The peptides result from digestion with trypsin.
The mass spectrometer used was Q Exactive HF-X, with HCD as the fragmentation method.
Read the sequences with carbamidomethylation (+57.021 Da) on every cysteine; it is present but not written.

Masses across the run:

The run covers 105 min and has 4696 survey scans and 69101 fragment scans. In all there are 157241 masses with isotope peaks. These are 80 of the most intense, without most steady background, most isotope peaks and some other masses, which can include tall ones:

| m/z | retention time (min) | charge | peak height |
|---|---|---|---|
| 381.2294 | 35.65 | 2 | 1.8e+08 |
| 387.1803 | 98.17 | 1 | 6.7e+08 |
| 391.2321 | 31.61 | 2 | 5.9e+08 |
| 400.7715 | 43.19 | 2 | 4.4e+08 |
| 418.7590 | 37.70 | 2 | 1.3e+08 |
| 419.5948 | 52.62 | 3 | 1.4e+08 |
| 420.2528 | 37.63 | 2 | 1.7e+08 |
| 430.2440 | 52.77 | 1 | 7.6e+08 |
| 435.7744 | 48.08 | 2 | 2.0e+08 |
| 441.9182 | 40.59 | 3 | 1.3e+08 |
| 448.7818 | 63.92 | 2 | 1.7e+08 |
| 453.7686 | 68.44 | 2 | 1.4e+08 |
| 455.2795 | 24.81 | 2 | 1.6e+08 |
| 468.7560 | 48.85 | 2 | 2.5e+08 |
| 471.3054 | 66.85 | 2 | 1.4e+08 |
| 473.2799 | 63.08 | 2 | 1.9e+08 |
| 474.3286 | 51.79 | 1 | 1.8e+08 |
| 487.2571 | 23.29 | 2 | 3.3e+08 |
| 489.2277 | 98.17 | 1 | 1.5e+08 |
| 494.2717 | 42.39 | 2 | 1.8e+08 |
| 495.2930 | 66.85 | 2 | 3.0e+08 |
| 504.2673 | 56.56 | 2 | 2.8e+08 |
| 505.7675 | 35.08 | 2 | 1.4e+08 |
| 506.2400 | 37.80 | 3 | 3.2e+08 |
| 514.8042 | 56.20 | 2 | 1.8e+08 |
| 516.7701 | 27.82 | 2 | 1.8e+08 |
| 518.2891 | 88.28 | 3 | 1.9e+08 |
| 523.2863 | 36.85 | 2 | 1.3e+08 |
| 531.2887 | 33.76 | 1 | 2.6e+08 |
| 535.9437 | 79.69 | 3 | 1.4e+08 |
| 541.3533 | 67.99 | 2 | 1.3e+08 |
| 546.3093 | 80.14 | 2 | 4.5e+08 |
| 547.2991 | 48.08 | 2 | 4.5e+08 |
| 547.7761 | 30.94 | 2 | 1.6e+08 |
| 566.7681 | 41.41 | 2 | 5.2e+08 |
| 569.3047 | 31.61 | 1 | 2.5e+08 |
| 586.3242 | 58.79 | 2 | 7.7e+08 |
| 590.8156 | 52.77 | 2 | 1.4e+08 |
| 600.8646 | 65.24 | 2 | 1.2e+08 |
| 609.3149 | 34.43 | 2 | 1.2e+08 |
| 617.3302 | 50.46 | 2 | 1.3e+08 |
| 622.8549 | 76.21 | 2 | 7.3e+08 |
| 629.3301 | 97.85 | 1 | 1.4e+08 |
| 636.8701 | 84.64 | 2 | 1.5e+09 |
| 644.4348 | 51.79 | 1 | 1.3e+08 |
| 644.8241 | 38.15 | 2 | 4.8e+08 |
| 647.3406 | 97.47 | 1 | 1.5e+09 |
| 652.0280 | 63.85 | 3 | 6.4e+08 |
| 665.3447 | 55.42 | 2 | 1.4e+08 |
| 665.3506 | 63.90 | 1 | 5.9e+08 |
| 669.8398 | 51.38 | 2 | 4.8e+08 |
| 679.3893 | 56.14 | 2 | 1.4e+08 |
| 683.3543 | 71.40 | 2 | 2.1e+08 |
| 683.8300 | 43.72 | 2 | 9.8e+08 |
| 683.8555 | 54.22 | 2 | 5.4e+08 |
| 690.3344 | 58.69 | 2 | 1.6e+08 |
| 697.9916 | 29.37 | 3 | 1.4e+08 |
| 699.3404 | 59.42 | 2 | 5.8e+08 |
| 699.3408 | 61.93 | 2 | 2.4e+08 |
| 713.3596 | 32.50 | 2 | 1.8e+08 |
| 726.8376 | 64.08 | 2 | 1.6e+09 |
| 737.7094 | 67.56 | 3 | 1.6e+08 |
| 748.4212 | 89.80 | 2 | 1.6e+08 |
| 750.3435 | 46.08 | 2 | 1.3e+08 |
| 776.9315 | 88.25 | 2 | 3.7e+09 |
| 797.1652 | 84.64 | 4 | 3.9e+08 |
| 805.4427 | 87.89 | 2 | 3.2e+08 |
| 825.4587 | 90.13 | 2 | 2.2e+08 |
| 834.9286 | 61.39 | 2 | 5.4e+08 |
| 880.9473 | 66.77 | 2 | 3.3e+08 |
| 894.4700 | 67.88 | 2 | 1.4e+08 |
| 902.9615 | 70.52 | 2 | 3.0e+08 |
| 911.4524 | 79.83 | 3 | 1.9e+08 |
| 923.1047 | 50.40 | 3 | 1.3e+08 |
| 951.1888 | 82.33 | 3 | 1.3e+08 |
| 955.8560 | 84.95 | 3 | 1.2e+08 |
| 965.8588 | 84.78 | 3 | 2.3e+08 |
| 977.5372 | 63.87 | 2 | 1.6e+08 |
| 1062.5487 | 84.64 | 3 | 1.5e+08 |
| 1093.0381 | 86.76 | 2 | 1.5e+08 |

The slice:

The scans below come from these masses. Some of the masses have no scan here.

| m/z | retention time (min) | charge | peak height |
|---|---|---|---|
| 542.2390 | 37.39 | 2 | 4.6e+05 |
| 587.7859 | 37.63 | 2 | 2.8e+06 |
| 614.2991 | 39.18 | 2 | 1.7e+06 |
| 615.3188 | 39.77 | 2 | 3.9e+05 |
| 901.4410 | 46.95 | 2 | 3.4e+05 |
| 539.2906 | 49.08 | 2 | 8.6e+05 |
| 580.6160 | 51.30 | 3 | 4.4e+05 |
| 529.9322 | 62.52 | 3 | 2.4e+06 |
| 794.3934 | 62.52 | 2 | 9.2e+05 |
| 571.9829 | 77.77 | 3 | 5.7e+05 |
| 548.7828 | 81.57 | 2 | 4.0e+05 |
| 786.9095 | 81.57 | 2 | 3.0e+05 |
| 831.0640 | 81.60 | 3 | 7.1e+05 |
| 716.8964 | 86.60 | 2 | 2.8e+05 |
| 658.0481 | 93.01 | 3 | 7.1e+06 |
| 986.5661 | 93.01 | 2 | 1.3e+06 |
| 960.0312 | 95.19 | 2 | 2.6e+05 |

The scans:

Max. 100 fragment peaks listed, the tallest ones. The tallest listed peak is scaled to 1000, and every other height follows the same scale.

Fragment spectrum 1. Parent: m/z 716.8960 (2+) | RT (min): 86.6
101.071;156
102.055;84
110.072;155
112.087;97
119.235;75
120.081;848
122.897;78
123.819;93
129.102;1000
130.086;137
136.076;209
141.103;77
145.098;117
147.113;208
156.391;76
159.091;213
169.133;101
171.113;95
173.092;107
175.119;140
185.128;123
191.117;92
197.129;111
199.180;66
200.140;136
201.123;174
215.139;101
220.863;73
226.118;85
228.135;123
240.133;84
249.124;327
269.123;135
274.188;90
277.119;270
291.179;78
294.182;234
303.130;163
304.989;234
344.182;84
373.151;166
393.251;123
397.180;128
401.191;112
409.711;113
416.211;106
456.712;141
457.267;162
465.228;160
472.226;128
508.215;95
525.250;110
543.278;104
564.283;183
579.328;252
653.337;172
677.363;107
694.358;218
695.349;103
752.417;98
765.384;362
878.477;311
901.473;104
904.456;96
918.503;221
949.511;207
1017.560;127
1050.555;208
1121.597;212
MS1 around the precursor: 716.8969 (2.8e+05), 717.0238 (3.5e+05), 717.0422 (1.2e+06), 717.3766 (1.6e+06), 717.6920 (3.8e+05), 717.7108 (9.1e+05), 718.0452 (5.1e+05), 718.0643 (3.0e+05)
Fragment ions: imm Q = 101.071 | y1-H2O = 129.102 | y1-NH3 = 130.086 | y1 = 147.113 | b3 = 303.130 | b4 = 416.211 | y5 = 564.283 | y6 = 677.363 | y8-NH3 = 901.473 | y8 = 918.503 | y9 = 1017.560
First choice: TSNLVQLLSAMQK
Posterior probability: 90%

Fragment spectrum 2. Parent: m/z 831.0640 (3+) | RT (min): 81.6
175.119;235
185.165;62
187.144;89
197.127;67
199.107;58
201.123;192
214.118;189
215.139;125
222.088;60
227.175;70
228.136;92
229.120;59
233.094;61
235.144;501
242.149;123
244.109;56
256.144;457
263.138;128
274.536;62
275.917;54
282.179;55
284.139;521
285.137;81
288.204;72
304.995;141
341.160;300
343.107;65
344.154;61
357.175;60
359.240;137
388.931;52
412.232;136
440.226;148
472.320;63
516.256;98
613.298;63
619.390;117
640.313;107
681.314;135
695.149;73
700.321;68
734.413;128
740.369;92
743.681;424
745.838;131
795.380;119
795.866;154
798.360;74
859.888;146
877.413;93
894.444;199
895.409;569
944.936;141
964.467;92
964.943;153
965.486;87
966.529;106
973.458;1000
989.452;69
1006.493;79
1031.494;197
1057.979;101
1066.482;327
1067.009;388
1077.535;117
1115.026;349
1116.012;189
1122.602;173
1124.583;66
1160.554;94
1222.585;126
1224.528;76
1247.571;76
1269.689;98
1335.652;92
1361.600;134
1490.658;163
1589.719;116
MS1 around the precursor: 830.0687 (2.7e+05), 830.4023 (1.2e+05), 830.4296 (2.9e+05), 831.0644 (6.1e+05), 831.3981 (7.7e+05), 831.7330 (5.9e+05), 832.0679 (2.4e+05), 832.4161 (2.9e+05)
Fragment ions: y1 = 175.119 | internal EV-CO = 201.123 | internal GVA = 228.136 | internal EV = 229.120 | a2 = 235.144 | internal WG = 244.109 | internal PW-CO = 256.144 | b2 = 263.138 | internal PW = 284.139 | y2 = 288.204 | internal PWG = 341.160 | internal GVAE = 357.175 | y3 = 359.240 | internal PWGV = 440.226 | y4 = 472.320 | y8++ = 516.256 | y5 = 619.390 | y11++ = 681.314 | y6 = 734.413 | y19+++ = 743.681 | y12++ = 745.838 | y13++ = 795.380 | y14++ = 859.888 | y7-NH3 = 877.413 | y7 = 894.444 | y15++ = 895.409 | y16++ = 944.936 | y17-H2O++ = 964.467 | y17-NH3++ = 964.943 | y17++ = 973.458 | y8 = 1031.494 | b18-H2O++ = 1057.979 | y18++ = 1066.482 | y19++ = 1115.026 | y9 = 1160.554 | y10 = 1247.571 | y11 = 1361.600 | y12 = 1490.658 | y13 = 1589.719
First choice: VYPWGVAEVENSEHCDFIALR
Posterior probability: 99%

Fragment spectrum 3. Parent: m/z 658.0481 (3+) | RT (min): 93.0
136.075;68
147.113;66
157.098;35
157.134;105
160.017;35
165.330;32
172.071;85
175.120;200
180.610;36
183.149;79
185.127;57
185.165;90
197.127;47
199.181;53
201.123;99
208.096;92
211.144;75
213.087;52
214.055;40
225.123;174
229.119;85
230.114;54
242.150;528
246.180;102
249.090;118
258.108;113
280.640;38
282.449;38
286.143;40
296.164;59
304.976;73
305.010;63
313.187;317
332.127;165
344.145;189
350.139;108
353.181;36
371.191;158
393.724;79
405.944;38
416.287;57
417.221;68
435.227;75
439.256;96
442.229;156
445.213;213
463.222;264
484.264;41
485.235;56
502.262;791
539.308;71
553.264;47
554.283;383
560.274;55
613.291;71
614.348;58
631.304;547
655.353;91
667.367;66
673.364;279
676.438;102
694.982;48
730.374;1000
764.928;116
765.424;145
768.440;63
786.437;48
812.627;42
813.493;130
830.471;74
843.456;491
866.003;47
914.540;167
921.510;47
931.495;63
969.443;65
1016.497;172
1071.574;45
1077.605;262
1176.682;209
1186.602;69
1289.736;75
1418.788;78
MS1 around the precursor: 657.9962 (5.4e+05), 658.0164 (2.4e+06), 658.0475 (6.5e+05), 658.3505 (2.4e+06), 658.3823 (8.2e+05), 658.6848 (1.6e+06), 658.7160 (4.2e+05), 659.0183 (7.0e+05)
Fragment ions: imm Y = 136.075 | y1 = 147.113 | b2-NH3 = 225.123 | b2 = 242.150 | y2 = 246.180 | b3-NH3 = 296.164 | b3 = 313.187 | internal IQE-H2O = 353.181 | internal IQE = 371.191 | y4 = 416.287 | internal AIQE = 442.229 | y9++ = 539.308 | y6 = 676.438 | y13-H2O++ = 764.928 | y13-NH3++ = 765.424 | y7 = 813.493 | y14++ = 830.471 | y15++ = 866.003 | y8 = 914.540 | y16-NH3++ = 921.510 | y9 = 1077.605 | y10 = 1176.682 | y11 = 1289.736 | y12 = 1418.788
First choice: LQAIQEIVYTHFLGLVK
Posterior probability: 99%

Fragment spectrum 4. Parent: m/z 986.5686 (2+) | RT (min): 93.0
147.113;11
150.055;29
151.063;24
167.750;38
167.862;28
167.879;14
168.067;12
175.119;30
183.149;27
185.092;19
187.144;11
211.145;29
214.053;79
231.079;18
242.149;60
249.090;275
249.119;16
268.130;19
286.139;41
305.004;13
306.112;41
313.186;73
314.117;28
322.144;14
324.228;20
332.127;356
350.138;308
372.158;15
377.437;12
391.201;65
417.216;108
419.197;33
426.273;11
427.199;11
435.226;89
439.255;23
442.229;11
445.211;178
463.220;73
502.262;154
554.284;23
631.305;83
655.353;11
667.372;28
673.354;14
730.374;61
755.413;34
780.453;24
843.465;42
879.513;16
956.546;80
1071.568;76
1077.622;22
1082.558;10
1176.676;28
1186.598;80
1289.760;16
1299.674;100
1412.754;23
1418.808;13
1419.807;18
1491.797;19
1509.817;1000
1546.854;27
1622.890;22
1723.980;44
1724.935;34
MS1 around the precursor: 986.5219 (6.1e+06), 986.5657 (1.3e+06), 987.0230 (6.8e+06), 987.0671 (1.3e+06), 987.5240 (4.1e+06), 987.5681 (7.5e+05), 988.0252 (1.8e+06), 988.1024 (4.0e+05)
The same neutral mass as scan 3, at another charge and at about the same time. Shared peaks include scan 3's b2, b3, y1, y9, y10, y11 and y12.
Fragment ions: y1 = 147.113 | b2 = 242.149 | b3 = 313.186 | b4 = 426.273 | y9 = 1077.622 | y10 = 1176.676 | y11 = 1289.760 | y12 = 1418.808 | y12 iso1 = 1419.807 | y13 = 1546.854
First choice: LQAIQEIVYTHFLGLVK
Posterior probability: 90%

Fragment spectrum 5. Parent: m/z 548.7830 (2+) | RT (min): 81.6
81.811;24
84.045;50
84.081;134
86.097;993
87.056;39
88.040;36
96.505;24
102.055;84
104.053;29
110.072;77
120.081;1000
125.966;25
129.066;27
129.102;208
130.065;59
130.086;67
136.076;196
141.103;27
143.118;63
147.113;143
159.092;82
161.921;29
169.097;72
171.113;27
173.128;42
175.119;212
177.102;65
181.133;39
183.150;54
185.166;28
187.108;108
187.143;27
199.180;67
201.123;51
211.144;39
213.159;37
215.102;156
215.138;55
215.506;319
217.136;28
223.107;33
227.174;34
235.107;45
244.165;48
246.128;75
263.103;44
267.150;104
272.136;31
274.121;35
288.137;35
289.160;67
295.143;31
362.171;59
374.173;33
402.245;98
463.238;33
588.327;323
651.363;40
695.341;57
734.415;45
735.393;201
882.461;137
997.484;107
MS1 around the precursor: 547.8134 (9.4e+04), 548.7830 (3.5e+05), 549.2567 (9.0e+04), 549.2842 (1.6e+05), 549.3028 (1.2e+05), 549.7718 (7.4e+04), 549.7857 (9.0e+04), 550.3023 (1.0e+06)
Fragment ions: imm L/I = 86.097 | imm N = 87.056 | imm D = 88.040 | imm F = 120.081 | imm W = 159.092 | y1 = 175.119 | a2 = 187.108 | b2 = 215.102 | internal DF-CO = 235.107 | internal DF = 263.103 | internal FF-CO = 267.150 | y2-NH3 = 272.136 | y2 = 289.160 | internal FF = 295.143 | b3 = 362.171 | y3 = 402.245 | y4 = 588.327 | y5 = 735.393 | y6 = 882.461 | y7 = 997.484
First choice: VDFFWINR
Posterior probability: 99%

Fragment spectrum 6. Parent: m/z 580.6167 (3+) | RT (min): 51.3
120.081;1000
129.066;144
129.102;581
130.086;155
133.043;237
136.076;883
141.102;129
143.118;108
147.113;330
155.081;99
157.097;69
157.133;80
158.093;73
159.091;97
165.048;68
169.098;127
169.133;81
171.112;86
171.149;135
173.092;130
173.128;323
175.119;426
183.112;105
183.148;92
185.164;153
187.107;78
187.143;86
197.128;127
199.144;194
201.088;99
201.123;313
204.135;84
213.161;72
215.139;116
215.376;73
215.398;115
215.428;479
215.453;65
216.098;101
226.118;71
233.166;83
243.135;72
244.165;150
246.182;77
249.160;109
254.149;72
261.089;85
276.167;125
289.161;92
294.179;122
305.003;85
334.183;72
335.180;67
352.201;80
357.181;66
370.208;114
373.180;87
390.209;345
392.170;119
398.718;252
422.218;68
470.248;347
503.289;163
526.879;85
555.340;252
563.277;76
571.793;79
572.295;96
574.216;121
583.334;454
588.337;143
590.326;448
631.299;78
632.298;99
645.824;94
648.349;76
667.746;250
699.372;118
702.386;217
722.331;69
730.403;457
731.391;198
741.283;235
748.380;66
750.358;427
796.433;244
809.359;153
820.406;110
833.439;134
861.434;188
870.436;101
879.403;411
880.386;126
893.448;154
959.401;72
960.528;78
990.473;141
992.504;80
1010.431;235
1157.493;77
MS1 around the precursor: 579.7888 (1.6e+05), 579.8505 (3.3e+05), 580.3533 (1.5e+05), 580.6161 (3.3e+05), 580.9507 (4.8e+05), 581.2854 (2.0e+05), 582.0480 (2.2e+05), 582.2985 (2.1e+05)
Fragment ions: imm F = 120.081 | imm C(cam) = 133.043 | y1-NH3 = 158.093 | y1 = 175.119 | y2 = 289.161 | y3-NH3 = 373.180 | y3 = 390.209 | b7-H2O++ = 422.218 | b4 = 470.248 | y4 = 503.289 | a5 = 555.340 | b5 = 583.334 | y5 = 590.326 | b6 = 730.403 | y6 = 750.358 | b7 = 861.434 | y7 = 879.403 | b8 = 990.473 | y8 = 1010.431 | y9 = 1157.493
First choice: RQGQIFMECSITNR
Posterior probability: 99%

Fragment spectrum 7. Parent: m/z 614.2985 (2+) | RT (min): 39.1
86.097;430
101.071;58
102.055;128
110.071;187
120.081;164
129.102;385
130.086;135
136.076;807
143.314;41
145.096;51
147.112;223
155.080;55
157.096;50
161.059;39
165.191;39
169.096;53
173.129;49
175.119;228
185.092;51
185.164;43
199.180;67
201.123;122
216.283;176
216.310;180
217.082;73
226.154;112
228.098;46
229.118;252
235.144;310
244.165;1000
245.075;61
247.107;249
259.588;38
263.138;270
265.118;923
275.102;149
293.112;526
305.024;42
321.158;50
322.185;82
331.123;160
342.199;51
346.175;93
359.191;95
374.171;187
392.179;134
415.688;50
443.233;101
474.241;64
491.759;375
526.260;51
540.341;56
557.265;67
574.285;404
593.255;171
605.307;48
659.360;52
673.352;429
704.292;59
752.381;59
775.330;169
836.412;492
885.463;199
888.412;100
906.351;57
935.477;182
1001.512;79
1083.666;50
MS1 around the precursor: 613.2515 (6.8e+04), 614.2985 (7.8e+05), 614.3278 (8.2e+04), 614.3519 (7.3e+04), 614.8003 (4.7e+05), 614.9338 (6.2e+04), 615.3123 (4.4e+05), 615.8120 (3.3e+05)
Fragment ions: imm Q = 101.071 | a1 = 102.055 | y1-H2O = 129.102 | y1-NH3 = 130.086 | imm Y = 136.076 | y1 = 147.112 | y2-H2O = 226.154 | internal YV-CO = 235.144 | y2 = 244.165 | internal YV = 263.138 | a2 = 265.118 | b2-H2O = 275.102 | b2 = 293.112 | internal SQD = 331.123 | y3 = 359.191 | b3-H2O = 374.171 | b3 = 392.179 | y5 = 574.285 | y6 = 673.352 | y7 = 836.412 | y8 = 935.477
First choice: EYVYVSQDPK
Posterior probability: 99%

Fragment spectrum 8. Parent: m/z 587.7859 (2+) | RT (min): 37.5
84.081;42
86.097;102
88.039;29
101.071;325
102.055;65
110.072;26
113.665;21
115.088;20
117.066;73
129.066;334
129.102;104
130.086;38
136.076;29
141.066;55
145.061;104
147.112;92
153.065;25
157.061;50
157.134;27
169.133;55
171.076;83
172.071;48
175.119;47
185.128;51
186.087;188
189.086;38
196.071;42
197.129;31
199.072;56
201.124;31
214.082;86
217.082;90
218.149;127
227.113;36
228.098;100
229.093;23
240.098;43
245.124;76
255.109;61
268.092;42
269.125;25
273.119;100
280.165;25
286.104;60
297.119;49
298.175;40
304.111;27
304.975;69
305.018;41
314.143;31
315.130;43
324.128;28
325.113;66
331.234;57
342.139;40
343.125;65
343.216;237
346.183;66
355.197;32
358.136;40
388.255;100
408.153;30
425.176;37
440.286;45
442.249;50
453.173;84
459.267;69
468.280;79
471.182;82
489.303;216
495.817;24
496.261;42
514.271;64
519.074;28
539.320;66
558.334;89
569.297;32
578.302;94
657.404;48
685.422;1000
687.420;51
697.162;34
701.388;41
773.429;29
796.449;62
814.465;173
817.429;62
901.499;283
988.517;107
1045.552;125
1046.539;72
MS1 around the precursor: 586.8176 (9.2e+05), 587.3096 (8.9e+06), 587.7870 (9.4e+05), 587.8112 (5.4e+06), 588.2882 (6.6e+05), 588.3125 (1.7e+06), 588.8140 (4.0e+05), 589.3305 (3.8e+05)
Fragment ions: imm L/I = 86.097 | imm E = 102.055 | b2 = 172.071 | y1 = 175.119 | b3 = 229.093 | y3 = 346.183 | b4 = 358.136 | y4 = 459.267 | y5 = 558.334 | y6 = 657.404 | y7 = 817.429
First choice: NGGECVVLGNR
Posterior probability: 90%

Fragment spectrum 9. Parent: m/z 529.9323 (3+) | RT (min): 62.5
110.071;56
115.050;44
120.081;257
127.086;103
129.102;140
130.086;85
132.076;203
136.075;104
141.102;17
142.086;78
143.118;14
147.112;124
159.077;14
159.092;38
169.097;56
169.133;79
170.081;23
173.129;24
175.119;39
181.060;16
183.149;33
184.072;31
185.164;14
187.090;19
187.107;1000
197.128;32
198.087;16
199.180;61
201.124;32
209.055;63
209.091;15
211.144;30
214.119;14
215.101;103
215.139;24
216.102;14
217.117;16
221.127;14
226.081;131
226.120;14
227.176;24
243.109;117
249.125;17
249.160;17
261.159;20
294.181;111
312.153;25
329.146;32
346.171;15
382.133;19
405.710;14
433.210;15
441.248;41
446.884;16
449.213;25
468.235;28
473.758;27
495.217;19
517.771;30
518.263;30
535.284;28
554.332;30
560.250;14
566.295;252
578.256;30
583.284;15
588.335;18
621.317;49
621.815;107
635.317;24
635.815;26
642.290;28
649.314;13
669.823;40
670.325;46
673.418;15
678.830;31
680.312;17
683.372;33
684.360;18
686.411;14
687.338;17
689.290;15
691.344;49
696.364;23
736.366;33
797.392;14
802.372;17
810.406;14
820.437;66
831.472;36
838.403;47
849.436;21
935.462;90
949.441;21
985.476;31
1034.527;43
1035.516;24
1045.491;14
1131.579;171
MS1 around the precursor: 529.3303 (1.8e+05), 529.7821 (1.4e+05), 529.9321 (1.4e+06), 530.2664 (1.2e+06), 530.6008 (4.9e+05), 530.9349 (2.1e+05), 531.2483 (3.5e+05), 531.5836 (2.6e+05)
Fragment ions: imm H = 110.071 | imm F = 120.081 | y1-H2O = 129.102 | y1-NH3 = 130.086 | y1 = 147.112 | internal PV-CO = 169.133 | a2 = 187.107 | internal PV = 197.128 | internal VN = 214.119 | b2 = 215.101 | y3++ = 221.127 | internal NQ = 243.109 | internal LF = 261.159 | y2 = 294.181 | internal PVD = 312.153 | b3 = 329.146 | internal DHE = 382.133 | y3 = 441.248 | internal PVDH = 449.213 | y7++ = 468.235 | internal DHEL = 495.217 | y8++ = 517.771 | y4 = 554.332 | y9++ = 566.295 | internal PVDHE = 578.256 | y10-H2O++ = 621.317 | y10-NH3++ = 621.815 | b6-H2O = 635.317 | y11-NH3++ = 678.830 | y5 = 683.372 | y11++ = 687.338 | internal PVDHEL = 691.344 | y6 = 820.437 | y7 = 935.462 | y8 = 1034.527 | y9 = 1131.579
First choice: DVNQPVDHELFFK
Posterior probability: 99%

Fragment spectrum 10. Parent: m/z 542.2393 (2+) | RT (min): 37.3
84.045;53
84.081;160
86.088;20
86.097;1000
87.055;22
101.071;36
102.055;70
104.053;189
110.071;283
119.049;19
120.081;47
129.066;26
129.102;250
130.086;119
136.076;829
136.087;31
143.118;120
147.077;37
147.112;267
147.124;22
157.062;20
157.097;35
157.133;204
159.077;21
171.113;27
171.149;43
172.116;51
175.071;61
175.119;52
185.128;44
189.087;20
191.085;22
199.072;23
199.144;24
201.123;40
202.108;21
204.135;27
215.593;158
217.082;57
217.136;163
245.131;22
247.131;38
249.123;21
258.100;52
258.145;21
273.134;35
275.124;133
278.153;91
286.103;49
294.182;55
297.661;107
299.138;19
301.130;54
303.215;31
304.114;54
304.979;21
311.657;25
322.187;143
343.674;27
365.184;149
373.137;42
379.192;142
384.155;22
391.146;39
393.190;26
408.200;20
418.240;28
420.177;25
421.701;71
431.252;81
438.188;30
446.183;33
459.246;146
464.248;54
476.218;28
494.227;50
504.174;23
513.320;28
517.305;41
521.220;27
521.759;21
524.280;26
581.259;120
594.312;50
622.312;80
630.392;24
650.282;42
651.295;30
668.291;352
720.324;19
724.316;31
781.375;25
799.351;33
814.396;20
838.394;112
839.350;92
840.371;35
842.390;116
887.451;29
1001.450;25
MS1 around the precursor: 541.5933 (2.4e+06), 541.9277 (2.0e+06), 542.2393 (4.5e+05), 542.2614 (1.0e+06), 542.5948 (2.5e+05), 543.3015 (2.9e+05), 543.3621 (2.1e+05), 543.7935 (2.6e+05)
Fragment ions: imm E-H2O = 84.045 | imm K-NH3 = 84.081 | imm L/I = 86.097 | imm E = 102.055 | imm M = 104.053 | y1-H2O = 129.102 | y1-NH3 = 130.086 | y1 = 147.112 | a2 = 217.136 | b2 = 245.131 | y2-H2O = 258.145 | y7++ = 420.177 | y4-H2O = 476.218 | y4 = 494.227 | y6 = 724.316 | y7 = 839.350
First choice: MLDETSMEK
Posterior probability: 35%

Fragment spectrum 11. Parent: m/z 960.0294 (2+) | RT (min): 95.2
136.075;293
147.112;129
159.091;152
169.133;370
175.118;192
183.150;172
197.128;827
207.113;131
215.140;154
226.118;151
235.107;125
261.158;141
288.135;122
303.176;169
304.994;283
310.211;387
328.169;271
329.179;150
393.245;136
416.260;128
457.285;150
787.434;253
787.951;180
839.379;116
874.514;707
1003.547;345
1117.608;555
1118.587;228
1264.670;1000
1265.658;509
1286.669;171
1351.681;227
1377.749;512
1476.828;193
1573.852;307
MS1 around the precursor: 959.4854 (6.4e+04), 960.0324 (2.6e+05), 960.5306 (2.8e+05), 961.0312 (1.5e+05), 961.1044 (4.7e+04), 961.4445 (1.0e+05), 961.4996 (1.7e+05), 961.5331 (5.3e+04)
Fragment ions: y1 = 175.118 | b2-H2O = 197.128 | b2 = 215.140 | internal IF = 261.158 | y2 = 303.176 | internal PVI = 310.211 | b3-H2O = 328.169 | y3 = 416.260 | y13++ = 787.434 | y7 = 874.514 | y8 = 1003.547 | y9 = 1117.608 | y10 = 1264.670 | y11 = 1377.749 | y12 = 1476.828 | y13 = 1573.852
First choice: ITMPVIFNEPITFLQR
Posterior probability: 99%

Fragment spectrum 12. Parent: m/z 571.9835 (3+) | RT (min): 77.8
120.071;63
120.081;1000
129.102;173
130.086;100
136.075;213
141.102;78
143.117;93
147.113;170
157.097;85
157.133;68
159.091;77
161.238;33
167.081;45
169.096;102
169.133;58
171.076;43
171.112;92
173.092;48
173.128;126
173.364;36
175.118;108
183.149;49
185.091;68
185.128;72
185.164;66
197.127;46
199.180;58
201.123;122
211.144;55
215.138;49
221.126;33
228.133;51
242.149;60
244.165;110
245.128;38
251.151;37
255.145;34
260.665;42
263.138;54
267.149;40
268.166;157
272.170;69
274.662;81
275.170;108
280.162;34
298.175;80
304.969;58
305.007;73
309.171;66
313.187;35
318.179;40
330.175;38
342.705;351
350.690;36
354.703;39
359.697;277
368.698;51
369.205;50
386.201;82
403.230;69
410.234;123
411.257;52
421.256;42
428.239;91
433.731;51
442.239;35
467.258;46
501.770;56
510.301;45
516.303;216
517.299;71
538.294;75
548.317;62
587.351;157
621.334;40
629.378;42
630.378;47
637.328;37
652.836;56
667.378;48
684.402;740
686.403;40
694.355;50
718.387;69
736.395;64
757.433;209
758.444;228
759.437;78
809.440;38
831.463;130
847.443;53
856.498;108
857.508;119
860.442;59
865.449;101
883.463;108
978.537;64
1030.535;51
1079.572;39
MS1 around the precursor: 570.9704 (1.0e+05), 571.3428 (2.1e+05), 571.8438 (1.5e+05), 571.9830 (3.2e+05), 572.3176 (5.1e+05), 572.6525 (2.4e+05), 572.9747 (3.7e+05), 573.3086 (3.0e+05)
Fragment ions: imm F = 120.081 | y1-H2O = 129.102 | y1-NH3 = 130.086 | internal PA-CO = 141.102 | y1 = 147.113 | a2 = 157.097 | internal AL-CO = 157.133 | b2-H2O = 167.081 | internal PA = 169.096 | b2 = 185.091 | internal AL = 185.128 | y2-NH3 = 201.123 | internal LQ = 242.149 | internal FP = 245.128 | internal LH = 251.151 | b5++ = 274.662 | y3 = 275.170 | b3-H2O = 280.162 | b3 = 298.175 | b6-H2O++ = 309.171 | internal ALQ = 313.187 | b6++ = 318.179 | y7++ = 342.705 | b7-H2O++ = 359.697 | b7++ = 368.698 | y4-NH3 = 386.201 | y4 = 403.230 | b4 = 411.257 | b8++ = 442.239 | internal PALQG = 467.258 | internal PALQGA = 538.294 | b5 = 548.317 | y6 = 587.351 | y7-NH3 = 667.378 | y7 = 684.402 | b7-H2O = 718.387 | b7 = 736.395 | y8 = 831.463 | b8-H2O = 865.449 | b8 = 883.463 | y9 = 978.537 | b9 = 1030.535 | y10 = 1079.572
First choice: PSLLHSTFFPALQGAK
Posterior probability: 99%

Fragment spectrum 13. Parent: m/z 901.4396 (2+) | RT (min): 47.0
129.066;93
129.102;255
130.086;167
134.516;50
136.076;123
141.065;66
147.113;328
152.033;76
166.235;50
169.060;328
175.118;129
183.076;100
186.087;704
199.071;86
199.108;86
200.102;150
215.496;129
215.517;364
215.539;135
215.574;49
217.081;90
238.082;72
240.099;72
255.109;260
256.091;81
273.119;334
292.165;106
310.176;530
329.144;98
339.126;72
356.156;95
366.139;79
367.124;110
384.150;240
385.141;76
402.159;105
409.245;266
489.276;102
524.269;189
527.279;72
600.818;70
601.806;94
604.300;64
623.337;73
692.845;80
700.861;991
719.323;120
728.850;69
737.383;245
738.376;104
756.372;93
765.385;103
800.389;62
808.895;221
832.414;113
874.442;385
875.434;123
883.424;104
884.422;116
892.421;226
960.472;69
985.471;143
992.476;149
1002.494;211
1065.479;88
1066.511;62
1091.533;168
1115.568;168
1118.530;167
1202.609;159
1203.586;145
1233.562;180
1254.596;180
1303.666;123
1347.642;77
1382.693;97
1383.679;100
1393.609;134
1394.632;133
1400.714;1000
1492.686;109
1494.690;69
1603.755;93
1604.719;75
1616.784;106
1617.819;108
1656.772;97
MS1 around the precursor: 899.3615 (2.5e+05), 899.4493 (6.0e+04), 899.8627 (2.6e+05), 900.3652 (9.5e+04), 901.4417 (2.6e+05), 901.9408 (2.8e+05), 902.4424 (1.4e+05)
Fragment ions: y1-H2O = 129.102 | y1-NH3 = 130.086 | imm Y = 136.076 | y1 = 147.113 | b2-NH3 = 169.060 | b2 = 186.087 | internal SE-H2O = 199.071 | internal PT = 199.108 | internal SE = 217.081 | b3-H2O = 255.109 | b3-NH3 = 256.091 | b3 = 273.119 | y2-H2O = 292.165 | y2 = 310.176 | internal NVD = 329.144 | b4-H2O = 384.150 | b4-NH3 = 385.141 | b4 = 402.159 | y3 = 409.245 | y4 = 524.269 | internal PTSLQ = 527.279 | y10++ = 601.806 | y5 = 623.337 | y12++ = 700.861 | y6 = 737.383 | y13-H2O++ = 756.372 | y13++ = 765.385 | b8 = 800.389 | y14++ = 808.895 | y7 = 874.442 | prec-H2O++ = 892.421 | y8-NH3 = 985.471 | y8 = 1002.494 | b10 = 1065.479 | y9 = 1115.568 | y10 = 1202.609 | y11 = 1303.666 | y12-H2O = 1382.693 | y12-NH3 = 1383.679 | b13 = 1393.609 | y12 = 1400.714 | b14 = 1492.686 | y14 = 1616.784
First choice: GQSEPTSLQHNVDVYK
Posterior probability: 99%

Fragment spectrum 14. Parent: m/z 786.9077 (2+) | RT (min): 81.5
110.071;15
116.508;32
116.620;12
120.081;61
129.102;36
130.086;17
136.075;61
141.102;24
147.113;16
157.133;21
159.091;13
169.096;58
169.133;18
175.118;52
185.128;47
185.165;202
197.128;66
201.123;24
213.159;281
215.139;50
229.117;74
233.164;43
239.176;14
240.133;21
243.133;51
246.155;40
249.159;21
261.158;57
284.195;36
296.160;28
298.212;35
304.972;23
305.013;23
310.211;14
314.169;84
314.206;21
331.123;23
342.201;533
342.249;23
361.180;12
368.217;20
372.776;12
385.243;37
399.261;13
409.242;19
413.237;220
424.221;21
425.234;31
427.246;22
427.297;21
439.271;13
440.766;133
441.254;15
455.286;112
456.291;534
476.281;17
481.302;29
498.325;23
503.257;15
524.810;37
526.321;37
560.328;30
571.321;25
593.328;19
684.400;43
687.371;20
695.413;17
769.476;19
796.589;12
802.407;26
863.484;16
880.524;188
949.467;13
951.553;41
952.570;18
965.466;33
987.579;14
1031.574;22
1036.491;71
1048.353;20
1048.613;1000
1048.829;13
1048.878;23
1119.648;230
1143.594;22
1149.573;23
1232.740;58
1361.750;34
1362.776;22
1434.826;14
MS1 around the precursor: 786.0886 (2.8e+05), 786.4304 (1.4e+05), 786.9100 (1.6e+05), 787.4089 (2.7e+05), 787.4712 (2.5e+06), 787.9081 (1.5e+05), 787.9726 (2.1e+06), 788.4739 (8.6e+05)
Fragment ions: imm F = 120.081 | imm Y = 136.075 | y1 = 175.118 | a2 = 233.164 | y2 = 246.155 | b2 = 261.158 | y3 = 361.180 | b3 = 424.221 | y5 = 503.257 | y7 = 687.371 | y8 = 802.407 | y9 = 965.466 | y10 = 1036.491 | y11 = 1149.573
First choice: LFYIAYDAIAADAR
Posterior probability: 90%

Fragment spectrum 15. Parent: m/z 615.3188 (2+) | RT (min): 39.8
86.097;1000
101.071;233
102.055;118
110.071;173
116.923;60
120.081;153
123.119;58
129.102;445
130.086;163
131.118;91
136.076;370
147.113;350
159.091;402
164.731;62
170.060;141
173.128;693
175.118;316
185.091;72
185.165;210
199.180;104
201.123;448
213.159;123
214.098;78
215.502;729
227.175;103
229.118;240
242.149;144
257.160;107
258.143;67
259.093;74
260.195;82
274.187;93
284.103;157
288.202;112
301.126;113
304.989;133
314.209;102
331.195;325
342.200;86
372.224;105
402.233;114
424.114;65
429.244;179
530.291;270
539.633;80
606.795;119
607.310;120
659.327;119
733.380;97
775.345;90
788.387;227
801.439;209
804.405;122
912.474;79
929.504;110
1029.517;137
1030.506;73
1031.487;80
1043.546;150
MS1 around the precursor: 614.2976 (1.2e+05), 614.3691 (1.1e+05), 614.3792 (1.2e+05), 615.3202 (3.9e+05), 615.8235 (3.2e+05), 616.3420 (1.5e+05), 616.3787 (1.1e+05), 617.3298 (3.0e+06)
Fragment ions: imm L/I = 86.097 | imm Q = 101.071 | imm E = 102.055 | y1-H2O = 129.102 | y1-NH3 = 130.086 | y1 = 147.113 | a2 = 173.128 | b2 = 201.123 | b3 = 314.209 | y3 = 331.195 | y4 = 402.233 | y6 = 530.291 | y7 = 659.327 | y8 = 788.387 | y10 = 1029.517
First choice: SILQEEGAAPSK
Posterior probability: 85%

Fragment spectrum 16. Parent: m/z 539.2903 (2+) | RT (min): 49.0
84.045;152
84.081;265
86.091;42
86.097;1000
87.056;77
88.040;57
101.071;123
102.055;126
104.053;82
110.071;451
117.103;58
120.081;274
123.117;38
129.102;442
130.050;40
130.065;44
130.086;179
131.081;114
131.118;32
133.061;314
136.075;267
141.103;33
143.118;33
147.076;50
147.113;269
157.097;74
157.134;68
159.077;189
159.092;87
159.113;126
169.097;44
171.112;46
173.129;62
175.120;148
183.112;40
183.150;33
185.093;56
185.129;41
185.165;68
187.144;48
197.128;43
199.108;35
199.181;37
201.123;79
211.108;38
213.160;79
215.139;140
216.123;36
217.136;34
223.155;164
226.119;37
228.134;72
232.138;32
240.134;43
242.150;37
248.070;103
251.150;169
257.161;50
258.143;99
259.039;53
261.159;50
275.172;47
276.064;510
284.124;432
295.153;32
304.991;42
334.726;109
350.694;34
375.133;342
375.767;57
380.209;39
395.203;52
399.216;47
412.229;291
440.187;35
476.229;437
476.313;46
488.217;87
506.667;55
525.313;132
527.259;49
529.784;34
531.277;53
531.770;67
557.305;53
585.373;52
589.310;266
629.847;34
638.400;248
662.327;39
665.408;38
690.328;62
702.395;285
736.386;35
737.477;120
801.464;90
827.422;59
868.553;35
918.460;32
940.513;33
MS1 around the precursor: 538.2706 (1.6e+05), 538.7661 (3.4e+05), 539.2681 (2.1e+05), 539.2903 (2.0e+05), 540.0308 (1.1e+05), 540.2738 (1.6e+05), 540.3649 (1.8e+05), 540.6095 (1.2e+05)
Fragment ions: imm E-H2O = 84.045 | imm K-NH3 = 84.081 | imm L/I = 86.097 | imm Q = 101.071 | imm E = 102.055 | imm H = 110.071 | imm F = 120.081 | y1-H2O = 129.102 | y1-NH3 = 130.086 | imm Y = 136.075 | y1 = 147.113 | a2 = 223.155 | b2 = 251.150 | y2-H2O = 257.161 | y2-NH3 = 258.143 | y2 = 275.172 | b3-H2O = 380.209 | b4 = 527.259 | a5 = 662.327 | b5 = 690.328 | y6 = 827.422 | y7 = 940.513
First choice: HLFEYIQK
Posterior probability: 99%

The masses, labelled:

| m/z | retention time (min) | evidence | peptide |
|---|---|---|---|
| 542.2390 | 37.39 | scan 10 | MLDETSMEK (only a guess) |
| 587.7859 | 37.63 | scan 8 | NGGECVVLGNR |
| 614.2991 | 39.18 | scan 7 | EYVYVSQDPK |
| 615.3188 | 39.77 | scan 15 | SILQEEGAAPSK |
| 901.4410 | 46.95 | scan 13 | GQSEPTSLQHNVDVYK |
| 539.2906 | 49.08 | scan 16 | HLFEYIQK |
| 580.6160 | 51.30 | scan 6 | RQGQIFMECSITNR |
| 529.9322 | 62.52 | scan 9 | DVNQPVDHELFFK |
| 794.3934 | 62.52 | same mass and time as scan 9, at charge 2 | DVNQPVDHELFFK |
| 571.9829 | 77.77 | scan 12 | PSLLHSTFFPALQGAK |
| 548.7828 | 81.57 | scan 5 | VDFFWINR |
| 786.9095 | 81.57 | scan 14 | LFYIAYDAIAADAR |
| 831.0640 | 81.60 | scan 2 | VYPWGVAEVENSEHCDFIALR |
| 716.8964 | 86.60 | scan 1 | TSNLVQLLSAMQK |
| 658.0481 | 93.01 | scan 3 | LQAIQEIVYTHFLGLVK |
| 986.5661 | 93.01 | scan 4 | LQAIQEIVYTHFLGLVK |
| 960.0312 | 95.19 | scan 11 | ITMPVIFNEPITFLQR |